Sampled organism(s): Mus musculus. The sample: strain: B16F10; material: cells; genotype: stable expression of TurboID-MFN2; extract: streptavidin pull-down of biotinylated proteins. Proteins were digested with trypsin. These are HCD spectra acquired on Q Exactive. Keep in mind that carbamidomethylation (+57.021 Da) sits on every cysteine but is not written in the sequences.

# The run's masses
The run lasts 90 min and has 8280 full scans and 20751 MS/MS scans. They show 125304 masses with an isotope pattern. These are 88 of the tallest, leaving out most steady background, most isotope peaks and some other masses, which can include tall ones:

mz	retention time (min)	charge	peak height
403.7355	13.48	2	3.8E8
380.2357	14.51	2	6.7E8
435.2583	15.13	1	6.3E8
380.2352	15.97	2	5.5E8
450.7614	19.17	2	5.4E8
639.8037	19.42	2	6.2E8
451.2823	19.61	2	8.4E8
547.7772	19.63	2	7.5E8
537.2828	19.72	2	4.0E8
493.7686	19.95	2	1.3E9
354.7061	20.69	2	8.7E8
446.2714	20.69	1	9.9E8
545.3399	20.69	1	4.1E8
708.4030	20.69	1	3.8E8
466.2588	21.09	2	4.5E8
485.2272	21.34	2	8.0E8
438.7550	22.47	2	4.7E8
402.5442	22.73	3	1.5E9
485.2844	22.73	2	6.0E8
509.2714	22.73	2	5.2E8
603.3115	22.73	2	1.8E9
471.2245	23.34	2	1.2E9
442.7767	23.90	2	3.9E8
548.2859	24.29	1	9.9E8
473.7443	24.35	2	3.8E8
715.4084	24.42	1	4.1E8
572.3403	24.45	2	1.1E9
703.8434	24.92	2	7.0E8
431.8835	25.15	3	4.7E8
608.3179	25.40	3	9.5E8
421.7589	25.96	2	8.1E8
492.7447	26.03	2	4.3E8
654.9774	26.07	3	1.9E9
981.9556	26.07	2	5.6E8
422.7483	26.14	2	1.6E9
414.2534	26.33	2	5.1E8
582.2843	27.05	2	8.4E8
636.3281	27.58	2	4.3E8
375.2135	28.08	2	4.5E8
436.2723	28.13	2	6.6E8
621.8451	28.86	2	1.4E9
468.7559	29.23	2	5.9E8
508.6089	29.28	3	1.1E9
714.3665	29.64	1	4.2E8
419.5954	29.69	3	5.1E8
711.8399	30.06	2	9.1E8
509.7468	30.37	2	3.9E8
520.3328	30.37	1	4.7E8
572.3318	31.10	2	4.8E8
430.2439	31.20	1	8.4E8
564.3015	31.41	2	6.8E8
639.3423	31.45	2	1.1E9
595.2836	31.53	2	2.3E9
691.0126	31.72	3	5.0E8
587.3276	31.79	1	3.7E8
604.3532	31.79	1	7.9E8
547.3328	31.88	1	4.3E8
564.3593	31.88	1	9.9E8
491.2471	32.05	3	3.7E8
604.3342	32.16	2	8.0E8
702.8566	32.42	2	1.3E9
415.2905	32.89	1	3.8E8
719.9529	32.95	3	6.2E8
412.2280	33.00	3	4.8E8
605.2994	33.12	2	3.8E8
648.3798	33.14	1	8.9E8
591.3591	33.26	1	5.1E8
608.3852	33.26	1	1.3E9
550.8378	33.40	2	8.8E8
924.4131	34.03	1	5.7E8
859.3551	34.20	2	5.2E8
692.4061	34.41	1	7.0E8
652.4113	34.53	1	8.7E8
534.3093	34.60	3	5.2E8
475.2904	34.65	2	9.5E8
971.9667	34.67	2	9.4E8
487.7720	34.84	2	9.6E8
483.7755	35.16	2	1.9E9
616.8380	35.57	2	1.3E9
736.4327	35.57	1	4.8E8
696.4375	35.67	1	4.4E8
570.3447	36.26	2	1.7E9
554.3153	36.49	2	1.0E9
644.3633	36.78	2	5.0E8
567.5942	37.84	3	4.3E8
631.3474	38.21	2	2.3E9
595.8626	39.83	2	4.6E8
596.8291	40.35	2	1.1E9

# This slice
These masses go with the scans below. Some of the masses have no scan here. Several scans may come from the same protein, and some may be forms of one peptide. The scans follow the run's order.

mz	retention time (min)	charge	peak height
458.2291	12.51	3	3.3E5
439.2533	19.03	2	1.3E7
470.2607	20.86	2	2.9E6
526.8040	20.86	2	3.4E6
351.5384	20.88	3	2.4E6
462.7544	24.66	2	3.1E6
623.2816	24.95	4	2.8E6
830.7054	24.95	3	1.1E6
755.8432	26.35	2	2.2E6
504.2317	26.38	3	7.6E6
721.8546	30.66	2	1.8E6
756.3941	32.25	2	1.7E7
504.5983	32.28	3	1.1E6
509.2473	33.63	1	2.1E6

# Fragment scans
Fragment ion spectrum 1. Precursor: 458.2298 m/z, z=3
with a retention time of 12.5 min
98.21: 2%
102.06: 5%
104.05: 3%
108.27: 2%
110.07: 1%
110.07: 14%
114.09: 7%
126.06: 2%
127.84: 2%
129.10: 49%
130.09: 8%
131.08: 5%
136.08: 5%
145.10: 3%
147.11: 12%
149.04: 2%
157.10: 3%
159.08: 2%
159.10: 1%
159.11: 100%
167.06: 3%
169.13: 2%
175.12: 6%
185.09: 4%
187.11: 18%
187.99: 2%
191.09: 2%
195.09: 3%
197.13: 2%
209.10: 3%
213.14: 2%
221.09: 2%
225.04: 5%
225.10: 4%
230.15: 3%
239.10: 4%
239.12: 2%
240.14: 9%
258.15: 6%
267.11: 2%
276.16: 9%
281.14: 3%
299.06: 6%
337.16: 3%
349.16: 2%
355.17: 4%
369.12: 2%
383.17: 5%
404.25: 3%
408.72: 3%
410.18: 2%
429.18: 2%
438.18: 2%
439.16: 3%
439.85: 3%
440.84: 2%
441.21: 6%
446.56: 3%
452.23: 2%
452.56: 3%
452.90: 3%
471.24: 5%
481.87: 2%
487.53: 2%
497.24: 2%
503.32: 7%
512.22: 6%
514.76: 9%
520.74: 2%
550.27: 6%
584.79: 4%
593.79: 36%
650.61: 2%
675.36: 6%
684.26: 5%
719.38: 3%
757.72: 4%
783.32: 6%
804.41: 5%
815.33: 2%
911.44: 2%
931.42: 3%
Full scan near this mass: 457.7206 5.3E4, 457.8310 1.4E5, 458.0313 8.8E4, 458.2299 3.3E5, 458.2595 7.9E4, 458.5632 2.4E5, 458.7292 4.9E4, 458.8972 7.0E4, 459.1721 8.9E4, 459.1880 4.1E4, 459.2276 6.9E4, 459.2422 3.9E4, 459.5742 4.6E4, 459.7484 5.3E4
First choice: SVSASHEGDVKEK
Conf.: confident
Alternatives: none
Protein: Delta(14)-sterol reductase LBR (Lbr, Q3U9G9)
Peak identities: 102.06: imm(E), 110.07: imm(H), 129.10: y1-H2O, 130.09: y1-NH3, 131.08: int(SA-CO), 147.11: y1, 159.08: int(SA), 159.11: a2, 187.11: b2, 225.10: int(SH), 258.15: y2-H2O, 267.11: int(HE), 276.16: y2, 383.17: int(SASH), 404.25: y3, 439.16: int(HEGD), 452.23: p-H2O 3+, 452.56: p-NH3 3+, 471.24: y8 2+, 503.32: y4, 514.76: y9 2+, 550.27: y10 2+, 584.79: y11-H2O 2+, 593.79: y11 2+, 675.36: y6, 804.41: y7

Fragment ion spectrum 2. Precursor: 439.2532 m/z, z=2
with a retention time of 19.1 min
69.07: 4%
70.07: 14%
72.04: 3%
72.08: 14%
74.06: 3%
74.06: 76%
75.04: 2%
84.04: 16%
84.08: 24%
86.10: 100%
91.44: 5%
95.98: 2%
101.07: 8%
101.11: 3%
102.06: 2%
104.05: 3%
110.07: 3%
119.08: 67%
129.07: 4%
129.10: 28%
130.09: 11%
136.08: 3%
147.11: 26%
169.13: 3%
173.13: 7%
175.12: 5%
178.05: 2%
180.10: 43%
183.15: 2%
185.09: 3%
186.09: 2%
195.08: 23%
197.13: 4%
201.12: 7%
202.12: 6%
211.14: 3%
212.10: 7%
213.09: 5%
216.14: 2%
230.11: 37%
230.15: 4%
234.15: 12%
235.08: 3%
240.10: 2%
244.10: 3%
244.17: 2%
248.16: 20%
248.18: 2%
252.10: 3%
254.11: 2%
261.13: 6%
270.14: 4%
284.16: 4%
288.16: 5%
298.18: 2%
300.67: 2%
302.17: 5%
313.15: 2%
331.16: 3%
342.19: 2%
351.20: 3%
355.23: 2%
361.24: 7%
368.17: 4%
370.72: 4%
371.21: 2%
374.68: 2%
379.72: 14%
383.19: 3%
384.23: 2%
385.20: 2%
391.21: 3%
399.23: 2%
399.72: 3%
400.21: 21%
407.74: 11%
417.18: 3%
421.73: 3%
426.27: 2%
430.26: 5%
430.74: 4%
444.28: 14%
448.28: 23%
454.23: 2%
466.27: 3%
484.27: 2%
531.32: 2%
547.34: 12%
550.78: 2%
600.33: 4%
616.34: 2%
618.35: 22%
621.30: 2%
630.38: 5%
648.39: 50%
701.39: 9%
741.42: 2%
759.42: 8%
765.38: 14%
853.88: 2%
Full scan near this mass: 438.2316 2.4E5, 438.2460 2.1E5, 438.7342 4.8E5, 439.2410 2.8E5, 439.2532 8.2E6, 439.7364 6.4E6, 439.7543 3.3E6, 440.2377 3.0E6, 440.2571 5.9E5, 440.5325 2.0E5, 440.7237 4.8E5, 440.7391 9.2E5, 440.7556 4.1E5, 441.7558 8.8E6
First choice: TQTVSLTK
Conf.: confident
Alternatives: none
Protein: HAUS augmin-like complex, subunit 6 (Haus6, Q6NV99)
Peak identities: 72.08: imm(V), 74.06: a1, 84.04: imm(Q-NH3), 84.08: imm(K-NH3), 86.10: imm(L/I), 101.07: imm(Q), 101.11: imm(K), 129.10: y1-H2O, 130.09: y1-NH3, 147.11: y1, 173.13: int(TV-CO), 201.12: int(TV), 202.12: a2, 212.10: b2-H2O, 213.09: b2-NH3, 230.11: b2, 230.15: y2-H2O, 248.16: y2, 270.14: int(TVS-H2O), 284.16: int(SLT-H2O), 288.16: int(TVS), 302.17: int(SLT), 313.15: b3-H2O, 331.16: b3, 361.24: y3, 379.72: y7-H2O 2+, 430.74: p-NH3 2+, 448.28: y4, 547.34: y5, 630.38: y6-H2O, 648.39: y6, 759.42: y7-NH3
Likely co-fragmented peptide: IM[+15.9949]SSPLSK (2+, m/z 439.74): 234.15: y2, 261.13: b2, 444.28: y4, 531.32: y5, 618.35: y6, 765.38: y7

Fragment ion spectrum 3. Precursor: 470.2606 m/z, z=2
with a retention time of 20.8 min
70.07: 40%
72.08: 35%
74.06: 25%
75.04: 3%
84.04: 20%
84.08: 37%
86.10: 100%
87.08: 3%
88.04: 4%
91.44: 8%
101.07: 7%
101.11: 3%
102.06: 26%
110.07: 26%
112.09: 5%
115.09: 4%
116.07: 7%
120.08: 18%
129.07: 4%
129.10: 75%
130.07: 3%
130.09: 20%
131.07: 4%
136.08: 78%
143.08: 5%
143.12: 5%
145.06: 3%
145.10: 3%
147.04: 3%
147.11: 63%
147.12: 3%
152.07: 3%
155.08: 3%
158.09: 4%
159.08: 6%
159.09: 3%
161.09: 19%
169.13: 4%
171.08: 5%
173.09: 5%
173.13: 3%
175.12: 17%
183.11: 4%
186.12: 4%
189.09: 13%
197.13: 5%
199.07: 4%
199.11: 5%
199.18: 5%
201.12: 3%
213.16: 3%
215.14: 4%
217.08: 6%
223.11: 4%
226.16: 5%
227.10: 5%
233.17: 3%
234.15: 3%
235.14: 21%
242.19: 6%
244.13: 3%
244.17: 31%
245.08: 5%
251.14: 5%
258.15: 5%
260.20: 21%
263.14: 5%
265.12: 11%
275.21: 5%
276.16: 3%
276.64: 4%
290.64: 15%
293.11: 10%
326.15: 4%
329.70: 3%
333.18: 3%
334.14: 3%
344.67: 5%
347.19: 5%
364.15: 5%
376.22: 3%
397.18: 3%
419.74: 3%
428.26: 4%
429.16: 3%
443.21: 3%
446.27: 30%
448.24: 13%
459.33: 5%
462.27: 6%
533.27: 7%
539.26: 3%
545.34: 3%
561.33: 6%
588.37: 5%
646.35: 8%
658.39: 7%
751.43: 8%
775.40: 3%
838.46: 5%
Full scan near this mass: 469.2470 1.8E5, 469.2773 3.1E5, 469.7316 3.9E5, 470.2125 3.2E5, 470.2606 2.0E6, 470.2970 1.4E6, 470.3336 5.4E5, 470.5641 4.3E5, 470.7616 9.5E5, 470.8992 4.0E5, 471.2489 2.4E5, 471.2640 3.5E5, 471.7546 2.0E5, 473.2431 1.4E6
First choice: TSYEALKK
Conf.: confident
Alternatives: none
Protein: HAUS augmin-like complex, subunit 6 (Haus6, Q6NV99)
Peak identities: 74.06: a1, 84.04: imm(E-H2O), 84.08: imm(K-NH3), 86.10: imm(L/I), 101.11: imm(K), 102.06: imm(E), 129.10: y1-H2O, 130.09: y1-NH3, 136.08: imm(Y), 147.11: y1, 161.09: a2, 171.08: b2-H2O, 189.09: b2, 275.21: y2, 334.14: b3-H2O, 364.15: int(YEA), 376.22: y6 2+, 419.74: y7 2+, 459.33: y4, 588.37: y5, 751.43: y6, 775.40: b7-H2O, 838.46: y7

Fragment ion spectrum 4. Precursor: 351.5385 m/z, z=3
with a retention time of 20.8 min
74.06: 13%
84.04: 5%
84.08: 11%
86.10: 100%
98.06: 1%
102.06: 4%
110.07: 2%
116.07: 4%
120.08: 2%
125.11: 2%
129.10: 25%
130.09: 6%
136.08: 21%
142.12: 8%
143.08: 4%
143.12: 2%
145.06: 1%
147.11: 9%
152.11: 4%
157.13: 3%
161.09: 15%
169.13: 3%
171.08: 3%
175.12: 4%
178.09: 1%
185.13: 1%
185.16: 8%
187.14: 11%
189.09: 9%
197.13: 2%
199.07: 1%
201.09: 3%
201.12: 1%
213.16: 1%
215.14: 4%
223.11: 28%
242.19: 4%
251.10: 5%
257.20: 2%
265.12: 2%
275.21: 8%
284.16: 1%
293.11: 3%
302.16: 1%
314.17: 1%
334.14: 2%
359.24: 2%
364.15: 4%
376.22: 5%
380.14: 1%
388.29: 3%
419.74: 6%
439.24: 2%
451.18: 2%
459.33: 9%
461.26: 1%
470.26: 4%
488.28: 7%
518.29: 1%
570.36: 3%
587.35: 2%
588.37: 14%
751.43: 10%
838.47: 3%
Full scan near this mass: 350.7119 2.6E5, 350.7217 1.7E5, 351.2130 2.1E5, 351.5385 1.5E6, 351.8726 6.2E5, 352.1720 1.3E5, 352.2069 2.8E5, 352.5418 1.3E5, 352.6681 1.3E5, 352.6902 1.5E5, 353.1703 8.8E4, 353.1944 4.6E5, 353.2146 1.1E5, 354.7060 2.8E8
Relative to scan 3, the neutral mass is about 113.09 Da heavier. The two peak together, so the shorter may have broken off the longer in the ion source. Recurring here: scan 3's y1, y2, y4, y5, y6, y6 2+, y7 and y7 2+.
First choice: LTSYEALKK
Conf.: confident
Alternatives: none
Protein: HAUS augmin-like complex, subunit 6 (Haus6, Q6NV99)
Peak identities: 74.06: y1 2+, 84.04: imm(E-H2O), 84.08: imm(K-NH3), 86.10: imm(L/I), 102.06: imm(E), 129.10: y1-H2O, 130.09: y1-NH3, 136.08: imm(Y), 147.11: y1, 157.13: int(AL-CO), 161.09: int(TS-CO), 171.08: int(TS-H2O), 185.13: int(AL), 187.14: a2, 189.09: int(TS), 197.13: b2-H2O, 201.09: int(EA), 215.14: b2, 223.11: int(SY-CO), 242.19: int(LK), 251.10: int(SY), 257.20: y2-H2O, 265.12: int(YE-CO), 275.21: y2, 284.16: b3-H2O, 293.11: int(YE), 314.17: int(EAL), 364.15: int(YEA), 376.22: y6 2+, 380.14: int(SYE), 388.29: y3, 419.74: y7 2+, 451.18: int(SYEA), 459.33: y4, 461.26: y8-H2O 2+, 470.26: y8 2+, 570.36: y5-H2O, 588.37: y5, 751.43: y6, 838.47: y7

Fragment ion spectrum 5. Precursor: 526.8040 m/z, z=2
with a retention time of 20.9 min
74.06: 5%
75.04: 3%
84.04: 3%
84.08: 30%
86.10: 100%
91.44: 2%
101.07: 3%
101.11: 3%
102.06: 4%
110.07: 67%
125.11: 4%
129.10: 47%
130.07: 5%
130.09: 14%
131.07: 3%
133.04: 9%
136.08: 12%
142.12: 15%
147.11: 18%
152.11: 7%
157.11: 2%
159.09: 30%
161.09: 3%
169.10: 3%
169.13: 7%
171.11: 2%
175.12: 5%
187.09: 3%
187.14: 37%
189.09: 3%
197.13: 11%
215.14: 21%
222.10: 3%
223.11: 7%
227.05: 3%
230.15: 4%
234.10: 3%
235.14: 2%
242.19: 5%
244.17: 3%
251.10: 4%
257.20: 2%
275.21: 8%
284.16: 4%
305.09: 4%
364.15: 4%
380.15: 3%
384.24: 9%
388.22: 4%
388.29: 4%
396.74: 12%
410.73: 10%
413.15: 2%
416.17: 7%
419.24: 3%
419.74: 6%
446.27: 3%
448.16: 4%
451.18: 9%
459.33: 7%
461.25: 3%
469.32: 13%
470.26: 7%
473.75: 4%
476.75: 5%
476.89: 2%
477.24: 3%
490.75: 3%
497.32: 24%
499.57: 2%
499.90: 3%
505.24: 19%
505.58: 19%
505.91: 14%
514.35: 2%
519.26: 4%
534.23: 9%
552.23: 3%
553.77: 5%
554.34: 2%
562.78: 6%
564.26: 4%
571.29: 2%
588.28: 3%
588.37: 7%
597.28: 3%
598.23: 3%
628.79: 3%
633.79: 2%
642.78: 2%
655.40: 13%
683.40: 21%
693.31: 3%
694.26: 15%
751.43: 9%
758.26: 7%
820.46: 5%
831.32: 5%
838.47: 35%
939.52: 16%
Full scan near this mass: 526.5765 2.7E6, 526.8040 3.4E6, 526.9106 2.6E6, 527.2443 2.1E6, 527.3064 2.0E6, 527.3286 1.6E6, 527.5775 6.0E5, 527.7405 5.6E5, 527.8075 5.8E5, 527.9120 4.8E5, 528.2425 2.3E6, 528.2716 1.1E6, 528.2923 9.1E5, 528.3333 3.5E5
Same neutral mass as scan 4, at another charge and at about the same time. Recurring here: that scan's y2, y3, y4, y5, y6, y7, y7 2+ and y8 2+.
First choice: LTSYEALKK
Conf.: confident
Alternatives: none
Protein: HAUS augmin-like complex, subunit 6 (Haus6, Q6NV99)
Peak identities: 74.06: imm(T), 84.04: imm(E-H2O), 84.08: imm(K-NH3), 86.10: imm(L/I), 101.11: imm(K), 102.06: imm(E), 129.10: y1-H2O, 130.09: y1-NH3, 136.08: imm(Y), 147.11: y1, 187.14: a2, 197.13: b2-H2O, 215.14: b2, 257.20: y2-H2O, 275.21: y2, 284.16: b3-H2O, 364.15: int(YEA), 380.15: int(SYE), 388.29: y3, 410.73: y7-H2O 2+, 419.74: y7 2+, 451.18: int(SYEA), 459.33: y4, 470.26: y8 2+, 588.37: y5, 751.43: y6, 820.46: y7-H2O, 838.47: y7, 939.52: y8

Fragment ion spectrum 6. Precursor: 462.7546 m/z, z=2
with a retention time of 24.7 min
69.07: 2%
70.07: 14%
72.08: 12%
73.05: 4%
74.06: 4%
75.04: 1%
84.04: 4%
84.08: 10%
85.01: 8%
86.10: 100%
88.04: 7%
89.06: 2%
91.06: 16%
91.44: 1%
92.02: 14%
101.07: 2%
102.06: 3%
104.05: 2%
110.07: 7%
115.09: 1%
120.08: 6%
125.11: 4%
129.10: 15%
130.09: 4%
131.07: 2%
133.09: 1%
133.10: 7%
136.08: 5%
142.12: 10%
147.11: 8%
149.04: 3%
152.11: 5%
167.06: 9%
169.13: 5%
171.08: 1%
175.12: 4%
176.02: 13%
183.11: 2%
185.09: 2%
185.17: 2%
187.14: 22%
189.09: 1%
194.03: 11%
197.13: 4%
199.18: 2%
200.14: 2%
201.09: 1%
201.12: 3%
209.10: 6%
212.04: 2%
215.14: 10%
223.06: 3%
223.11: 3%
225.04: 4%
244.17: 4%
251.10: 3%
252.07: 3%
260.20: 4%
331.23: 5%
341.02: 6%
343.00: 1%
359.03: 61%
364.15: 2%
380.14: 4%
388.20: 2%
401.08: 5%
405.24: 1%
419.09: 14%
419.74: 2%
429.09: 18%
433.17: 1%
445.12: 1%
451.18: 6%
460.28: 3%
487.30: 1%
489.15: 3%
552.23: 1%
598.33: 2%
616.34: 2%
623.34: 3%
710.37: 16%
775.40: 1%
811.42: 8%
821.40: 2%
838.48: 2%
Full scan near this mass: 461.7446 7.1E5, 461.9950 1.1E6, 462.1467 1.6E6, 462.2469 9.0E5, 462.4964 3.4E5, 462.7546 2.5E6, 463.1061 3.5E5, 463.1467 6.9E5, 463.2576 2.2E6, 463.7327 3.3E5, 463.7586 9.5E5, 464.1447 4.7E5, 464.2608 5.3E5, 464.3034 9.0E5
Against scan 5, the neutral mass is about 128.10 Da lighter. Recurring here: scan 5's b2 and y1. Shifted by that mass: that scan's y3 to 260.20 (y2 here), y4 to 331.23 (y3 here), y5 to 460.28 (y4 here), y6 to 623.34 (y5 here), y7 to 710.37 (y6 here).
First choice: LTSYEALK
Conf.: confident
Alternatives: none
Protein: HAUS augmin-like complex, subunit 6 (Haus6, Q6NV99)
Peak identities: 74.06: imm(T), 84.04: imm(E-H2O), 84.08: imm(K-NH3), 86.10: imm(L/I), 102.06: imm(E), 129.10: y1-H2O, 130.09: y1-NH3, 136.08: imm(Y), 147.11: y1, 187.14: a2, 197.13: b2-H2O, 215.14: b2, 260.20: y2, 331.23: y3, 364.15: int(YEA), 380.14: int(SYE), 451.18: int(SYEA), 460.28: y4, 623.34: y5, 710.37: y6, 811.42: y7

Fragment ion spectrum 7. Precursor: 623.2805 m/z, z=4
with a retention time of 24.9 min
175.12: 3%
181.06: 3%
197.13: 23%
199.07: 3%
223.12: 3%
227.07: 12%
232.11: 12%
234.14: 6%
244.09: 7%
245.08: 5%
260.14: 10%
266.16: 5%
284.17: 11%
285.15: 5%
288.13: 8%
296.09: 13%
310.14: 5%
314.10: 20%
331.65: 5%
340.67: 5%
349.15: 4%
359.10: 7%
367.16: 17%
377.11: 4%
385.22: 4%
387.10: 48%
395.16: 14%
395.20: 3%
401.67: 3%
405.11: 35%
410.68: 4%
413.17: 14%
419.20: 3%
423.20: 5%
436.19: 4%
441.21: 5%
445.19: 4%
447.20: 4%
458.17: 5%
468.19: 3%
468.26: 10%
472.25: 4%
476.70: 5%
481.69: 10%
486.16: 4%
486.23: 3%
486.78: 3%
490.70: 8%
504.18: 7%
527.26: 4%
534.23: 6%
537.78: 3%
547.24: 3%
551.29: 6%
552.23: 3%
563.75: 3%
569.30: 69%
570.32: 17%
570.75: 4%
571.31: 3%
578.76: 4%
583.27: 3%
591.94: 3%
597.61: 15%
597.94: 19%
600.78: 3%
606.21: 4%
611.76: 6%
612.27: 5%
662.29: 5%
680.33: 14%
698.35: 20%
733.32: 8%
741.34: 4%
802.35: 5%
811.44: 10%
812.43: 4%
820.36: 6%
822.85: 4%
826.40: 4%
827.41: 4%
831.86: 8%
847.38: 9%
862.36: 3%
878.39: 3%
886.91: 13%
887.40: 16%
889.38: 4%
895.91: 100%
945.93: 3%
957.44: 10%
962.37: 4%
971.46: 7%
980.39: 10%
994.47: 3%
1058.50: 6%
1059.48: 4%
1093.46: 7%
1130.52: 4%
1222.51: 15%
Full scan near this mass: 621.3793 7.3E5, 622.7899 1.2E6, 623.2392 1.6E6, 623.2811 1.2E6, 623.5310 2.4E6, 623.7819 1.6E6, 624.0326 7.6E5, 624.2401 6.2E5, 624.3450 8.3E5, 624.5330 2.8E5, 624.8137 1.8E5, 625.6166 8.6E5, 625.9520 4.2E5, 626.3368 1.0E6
First choice: EDCVPVPPDHSQASCIEPSTHK
Conf.: confident
Alternatives: none
Protein: HAUS augmin-like complex, subunit 6 (Haus6, Q6NV99)
Peak identities: 197.13: int(VP), 227.07: b2-H2O, 245.08: b2, 266.16: y2-H2O, 284.17: y2, 285.15: y5 2+, 310.14: int(PPD), 340.67: y6-H2O 2+, 377.11: a3, 385.22: y3, 387.10: b3-H2O, 405.11: b3, 423.20: int(PSTH), 447.20: int(PPDH), 472.25: y4, 486.16: b4-H2O, 486.23: y8 2+, 504.18: b4, 534.23: int(PPDHS), 551.29: y5-H2O, 569.30: y5, 597.61: y16 3+, 597.94: y16 3+ M+1, 662.29: int(PPDHSQ), 680.33: y6-H2O, 698.35: y6, 741.34: y13 2+, 811.44: y7, 847.38: y15 2+, 886.91: y16-H2O 2+, 887.40: y16-NH3 2+, 895.91: y16 2+, 971.46: y8, 1058.50: y9

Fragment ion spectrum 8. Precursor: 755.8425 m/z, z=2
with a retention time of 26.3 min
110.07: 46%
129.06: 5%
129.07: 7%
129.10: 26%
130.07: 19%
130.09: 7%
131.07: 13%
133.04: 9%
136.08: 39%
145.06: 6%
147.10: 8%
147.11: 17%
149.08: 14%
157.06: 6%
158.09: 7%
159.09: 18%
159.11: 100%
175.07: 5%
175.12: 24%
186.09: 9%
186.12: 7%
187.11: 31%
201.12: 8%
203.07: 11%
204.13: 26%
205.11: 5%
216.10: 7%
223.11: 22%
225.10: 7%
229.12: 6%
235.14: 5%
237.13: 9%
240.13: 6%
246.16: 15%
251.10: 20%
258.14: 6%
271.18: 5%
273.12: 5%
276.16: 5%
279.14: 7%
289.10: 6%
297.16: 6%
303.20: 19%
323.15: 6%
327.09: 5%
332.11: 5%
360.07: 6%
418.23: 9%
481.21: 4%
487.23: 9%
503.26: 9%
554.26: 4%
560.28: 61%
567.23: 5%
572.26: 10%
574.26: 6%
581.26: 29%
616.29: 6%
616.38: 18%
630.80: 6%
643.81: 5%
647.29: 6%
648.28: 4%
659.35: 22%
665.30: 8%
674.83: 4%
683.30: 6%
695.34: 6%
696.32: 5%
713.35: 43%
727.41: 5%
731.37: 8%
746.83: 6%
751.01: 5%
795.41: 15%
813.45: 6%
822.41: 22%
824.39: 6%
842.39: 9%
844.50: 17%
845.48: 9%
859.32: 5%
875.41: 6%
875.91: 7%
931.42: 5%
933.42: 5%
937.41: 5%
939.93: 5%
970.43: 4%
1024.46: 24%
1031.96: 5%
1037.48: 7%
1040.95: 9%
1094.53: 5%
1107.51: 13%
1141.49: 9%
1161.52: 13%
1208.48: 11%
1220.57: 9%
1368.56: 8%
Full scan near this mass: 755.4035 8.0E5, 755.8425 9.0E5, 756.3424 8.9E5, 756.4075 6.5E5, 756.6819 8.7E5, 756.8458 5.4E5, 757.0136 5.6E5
First choice: SYVHSDAFADDVGK
Conf.: confident
Alternatives: none
Protein: HAUS augmin-like complex, subunit 6 (Haus6, Q6NV99)
Peak identities: 110.07: imm(H), 129.10: y1-H2O, 130.09: y1-NH3, 136.08: imm(Y), 147.11: y1, 186.12: y2-H2O, 187.11: y2-NH3, 204.13: y2, 223.11: a2, 251.10: b2, 303.20: y3, 418.23: y4, 487.23: b4, 572.26: y11-H2O 2+, 574.26: b5, 581.26: y11 2+, 630.80: y12 2+, 746.83: p-H2O 2+, 822.41: y8, 937.41: y9, 1024.46: y10, 1161.52: y11, 1208.48: b11

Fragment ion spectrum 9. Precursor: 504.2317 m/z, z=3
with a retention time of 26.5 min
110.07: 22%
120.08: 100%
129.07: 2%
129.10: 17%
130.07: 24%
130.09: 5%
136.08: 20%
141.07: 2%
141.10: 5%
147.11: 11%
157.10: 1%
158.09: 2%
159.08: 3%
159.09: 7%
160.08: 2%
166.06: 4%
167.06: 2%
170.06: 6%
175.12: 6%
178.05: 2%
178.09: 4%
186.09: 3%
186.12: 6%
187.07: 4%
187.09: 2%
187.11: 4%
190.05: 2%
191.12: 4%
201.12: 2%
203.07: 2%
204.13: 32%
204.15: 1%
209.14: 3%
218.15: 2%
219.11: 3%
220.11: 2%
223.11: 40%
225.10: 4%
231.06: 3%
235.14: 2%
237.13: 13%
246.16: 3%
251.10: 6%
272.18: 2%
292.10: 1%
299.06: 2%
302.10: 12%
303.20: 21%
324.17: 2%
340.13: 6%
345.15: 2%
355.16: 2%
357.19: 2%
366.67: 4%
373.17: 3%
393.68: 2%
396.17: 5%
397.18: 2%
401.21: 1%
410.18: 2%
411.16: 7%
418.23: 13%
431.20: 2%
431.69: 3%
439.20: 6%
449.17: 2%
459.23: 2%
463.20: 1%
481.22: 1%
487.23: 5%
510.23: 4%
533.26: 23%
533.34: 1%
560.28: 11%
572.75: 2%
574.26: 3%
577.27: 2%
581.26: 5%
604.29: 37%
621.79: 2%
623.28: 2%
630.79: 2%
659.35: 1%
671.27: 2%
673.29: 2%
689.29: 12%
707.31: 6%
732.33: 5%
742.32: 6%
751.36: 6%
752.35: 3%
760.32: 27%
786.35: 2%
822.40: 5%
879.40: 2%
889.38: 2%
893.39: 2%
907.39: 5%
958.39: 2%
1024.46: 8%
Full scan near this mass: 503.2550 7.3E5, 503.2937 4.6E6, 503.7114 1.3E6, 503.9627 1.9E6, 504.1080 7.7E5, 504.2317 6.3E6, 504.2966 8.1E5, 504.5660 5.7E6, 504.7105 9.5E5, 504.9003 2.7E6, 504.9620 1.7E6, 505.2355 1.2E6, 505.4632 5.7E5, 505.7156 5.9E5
Same neutral mass as scan 8, at another charge and at about the same time. The peaks in common include scan 8's y1, y2, y3, y4, y8, y10, y11 2+ and y12 2+.
First choice: SYVHSDAFADDVGK
Conf.: confident
Alternatives: none
Protein: HAUS augmin-like complex, subunit 6 (Haus6, Q6NV99)
Peak identities: 110.07: imm(H), 120.08: imm(F), 129.10: y1-H2O, 130.09: y1-NH3, 136.08: imm(Y), 147.11: y1, 157.10: int(VG), 159.08: int(DA-CO), 186.12: y2-H2O, 187.07: int(DA), 187.11: y2-NH3, 191.12: int(AF-CO), 203.07: int(SD), 204.13: y2, 209.14: int(VH-CO), 219.11: int(AF), 223.11: a2, 225.10: int(HS), 231.06: int(DD), 237.13: int(VH), 251.10: b2, 302.10: int(ADD), 303.20: y3, 324.17: int(VHS), 340.13: int(HSD), 345.15: b6 2+, 411.16: int(HSDA), 418.23: y4, 449.17: int(FADD), 459.23: a4, 487.23: b4, 533.26: y5, 572.75: y11-NH3 2+, 574.26: b5, 581.26: y11 2+, 604.29: y6, 621.79: y12-H2O 2+, 630.79: y12 2+, 671.27: b6-H2O, 689.29: b6, 732.33: a7, 742.32: b7-H2O, 751.36: y7, 760.32: b7, 822.40: y8, 879.40: a8, 889.38: b8-H2O, 907.39: b8, 1024.46: y10

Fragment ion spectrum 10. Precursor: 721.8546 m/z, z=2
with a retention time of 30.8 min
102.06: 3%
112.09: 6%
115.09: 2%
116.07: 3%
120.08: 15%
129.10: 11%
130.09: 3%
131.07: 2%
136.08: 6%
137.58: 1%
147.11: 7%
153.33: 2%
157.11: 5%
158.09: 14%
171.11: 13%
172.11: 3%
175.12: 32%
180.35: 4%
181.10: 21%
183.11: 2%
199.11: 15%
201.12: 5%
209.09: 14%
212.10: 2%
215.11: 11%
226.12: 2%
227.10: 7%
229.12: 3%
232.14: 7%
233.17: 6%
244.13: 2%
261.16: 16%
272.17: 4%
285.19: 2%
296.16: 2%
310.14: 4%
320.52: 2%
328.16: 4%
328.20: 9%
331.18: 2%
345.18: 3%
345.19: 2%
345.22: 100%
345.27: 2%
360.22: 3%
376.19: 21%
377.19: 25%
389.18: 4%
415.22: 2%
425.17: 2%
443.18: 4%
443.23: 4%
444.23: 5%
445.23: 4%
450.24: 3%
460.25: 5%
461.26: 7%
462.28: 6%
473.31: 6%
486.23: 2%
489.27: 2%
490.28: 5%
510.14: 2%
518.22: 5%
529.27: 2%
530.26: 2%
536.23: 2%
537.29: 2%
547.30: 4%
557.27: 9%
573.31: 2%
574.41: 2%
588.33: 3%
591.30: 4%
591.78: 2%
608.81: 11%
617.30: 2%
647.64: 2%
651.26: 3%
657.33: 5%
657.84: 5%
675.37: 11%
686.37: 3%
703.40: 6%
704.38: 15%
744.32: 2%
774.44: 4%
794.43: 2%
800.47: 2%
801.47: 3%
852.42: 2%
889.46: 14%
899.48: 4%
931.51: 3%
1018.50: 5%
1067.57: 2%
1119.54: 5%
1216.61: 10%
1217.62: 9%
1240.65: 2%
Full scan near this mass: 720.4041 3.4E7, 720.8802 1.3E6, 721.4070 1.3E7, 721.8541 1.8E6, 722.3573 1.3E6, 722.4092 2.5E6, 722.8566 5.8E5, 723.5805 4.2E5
First choice: EPPTEDVSDLVNK
Conf.: confident
Alternatives: none
Protein: HAUS augmin-like complex, subunit 6 (Haus6, Q6NV99)
Peak identities: 102.06: a1, 129.10: y1-H2O, 130.09: y1-NH3, 147.11: y1, 199.11: a2, 209.09: b2-H2O, 227.10: b2, 244.13: y2-NH3, 261.16: y2, 296.16: a3, 360.22: y3, 415.22: int(VSDL), 443.18: int(PTED), 473.31: y4, 536.23: b5-H2O, 588.33: y5, 608.81: y11 2+, 651.26: b6-H2O, 657.33: y12 2+, 657.84: y12 2+ M+1, 675.37: y6, 774.44: y7, 889.46: y8, 1018.50: y9, 1119.54: y10, 1216.61: y11

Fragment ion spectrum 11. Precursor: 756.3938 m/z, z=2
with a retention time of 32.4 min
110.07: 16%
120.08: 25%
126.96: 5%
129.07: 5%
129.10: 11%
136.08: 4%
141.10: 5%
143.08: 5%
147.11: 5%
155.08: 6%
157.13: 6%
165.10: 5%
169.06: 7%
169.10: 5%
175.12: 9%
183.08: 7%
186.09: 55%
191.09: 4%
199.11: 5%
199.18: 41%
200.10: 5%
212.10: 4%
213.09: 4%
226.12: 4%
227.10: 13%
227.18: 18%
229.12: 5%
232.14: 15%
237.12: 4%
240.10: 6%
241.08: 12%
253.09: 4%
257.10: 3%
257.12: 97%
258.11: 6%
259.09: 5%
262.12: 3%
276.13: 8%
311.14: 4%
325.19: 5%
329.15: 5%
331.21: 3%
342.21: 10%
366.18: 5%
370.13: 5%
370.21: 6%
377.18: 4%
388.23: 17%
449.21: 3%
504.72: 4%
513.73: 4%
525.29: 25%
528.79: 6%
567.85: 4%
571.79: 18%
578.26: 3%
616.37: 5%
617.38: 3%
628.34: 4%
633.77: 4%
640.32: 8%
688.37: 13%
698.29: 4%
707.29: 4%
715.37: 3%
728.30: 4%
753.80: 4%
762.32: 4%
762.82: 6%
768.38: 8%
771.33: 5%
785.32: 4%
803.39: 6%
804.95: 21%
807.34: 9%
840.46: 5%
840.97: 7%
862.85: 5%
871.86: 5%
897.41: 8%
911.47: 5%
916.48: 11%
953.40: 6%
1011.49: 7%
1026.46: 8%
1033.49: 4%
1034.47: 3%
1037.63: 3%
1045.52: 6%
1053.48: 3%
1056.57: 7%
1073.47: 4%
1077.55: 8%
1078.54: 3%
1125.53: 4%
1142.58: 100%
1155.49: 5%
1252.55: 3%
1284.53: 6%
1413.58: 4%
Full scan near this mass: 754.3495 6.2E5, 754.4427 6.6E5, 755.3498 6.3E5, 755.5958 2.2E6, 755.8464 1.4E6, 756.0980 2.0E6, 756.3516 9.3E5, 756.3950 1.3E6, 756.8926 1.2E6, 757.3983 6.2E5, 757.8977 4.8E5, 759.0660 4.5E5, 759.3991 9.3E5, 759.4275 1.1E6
First choice: GQAIPELDSNLQAR
Conf.: confident
Alternatives: none
Protein: HAUS augmin-like complex, subunit 6 (Haus6, Q6NV99)
Peak identities: 169.06: b2-NH3, 175.12: y1, 186.09: b2, 240.10: b3-NH3, 257.12: b3, 342.21: a4, 370.21: b4, 571.79: y10 2+, 628.34: y11 2+, 688.37: y6, 916.48: y8, 1045.52: y9, 1142.58: y10

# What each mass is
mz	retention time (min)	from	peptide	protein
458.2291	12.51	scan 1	SVSASHEGDVKEK	Lbr
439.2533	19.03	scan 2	TQTVSLTK	Haus6
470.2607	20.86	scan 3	TSYEALKK	Haus6
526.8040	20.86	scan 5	LTSYEALKK	Haus6
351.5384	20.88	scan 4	LTSYEALKK	Haus6
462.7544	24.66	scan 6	LTSYEALK	Haus6
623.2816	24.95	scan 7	EDCVPVPPDHSQASCIEPSTHK	Haus6
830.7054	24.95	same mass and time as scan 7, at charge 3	EDCVPVPPDHSQASCIEPSTHK	Haus6
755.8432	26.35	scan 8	SYVHSDAFADDVGK	Haus6
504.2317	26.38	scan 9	SYVHSDAFADDVGK	Haus6
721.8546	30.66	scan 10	EPPTEDVSDLVNK	Haus6
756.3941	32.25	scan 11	GQAIPELDSNLQAR	Haus6
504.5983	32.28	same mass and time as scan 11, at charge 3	GQAIPELDSNLQAR	Haus6
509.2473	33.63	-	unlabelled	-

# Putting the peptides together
- Scans 2, 3, 4, 5, 6, 7, 8, 9, 10 and 11: 8 peptides of HAUS augmin-like complex, subunit 6 (Haus6, Q6NV99). These scans cover residues 671-683, 723-744, 788-824 and 886-893 of its 933 residues.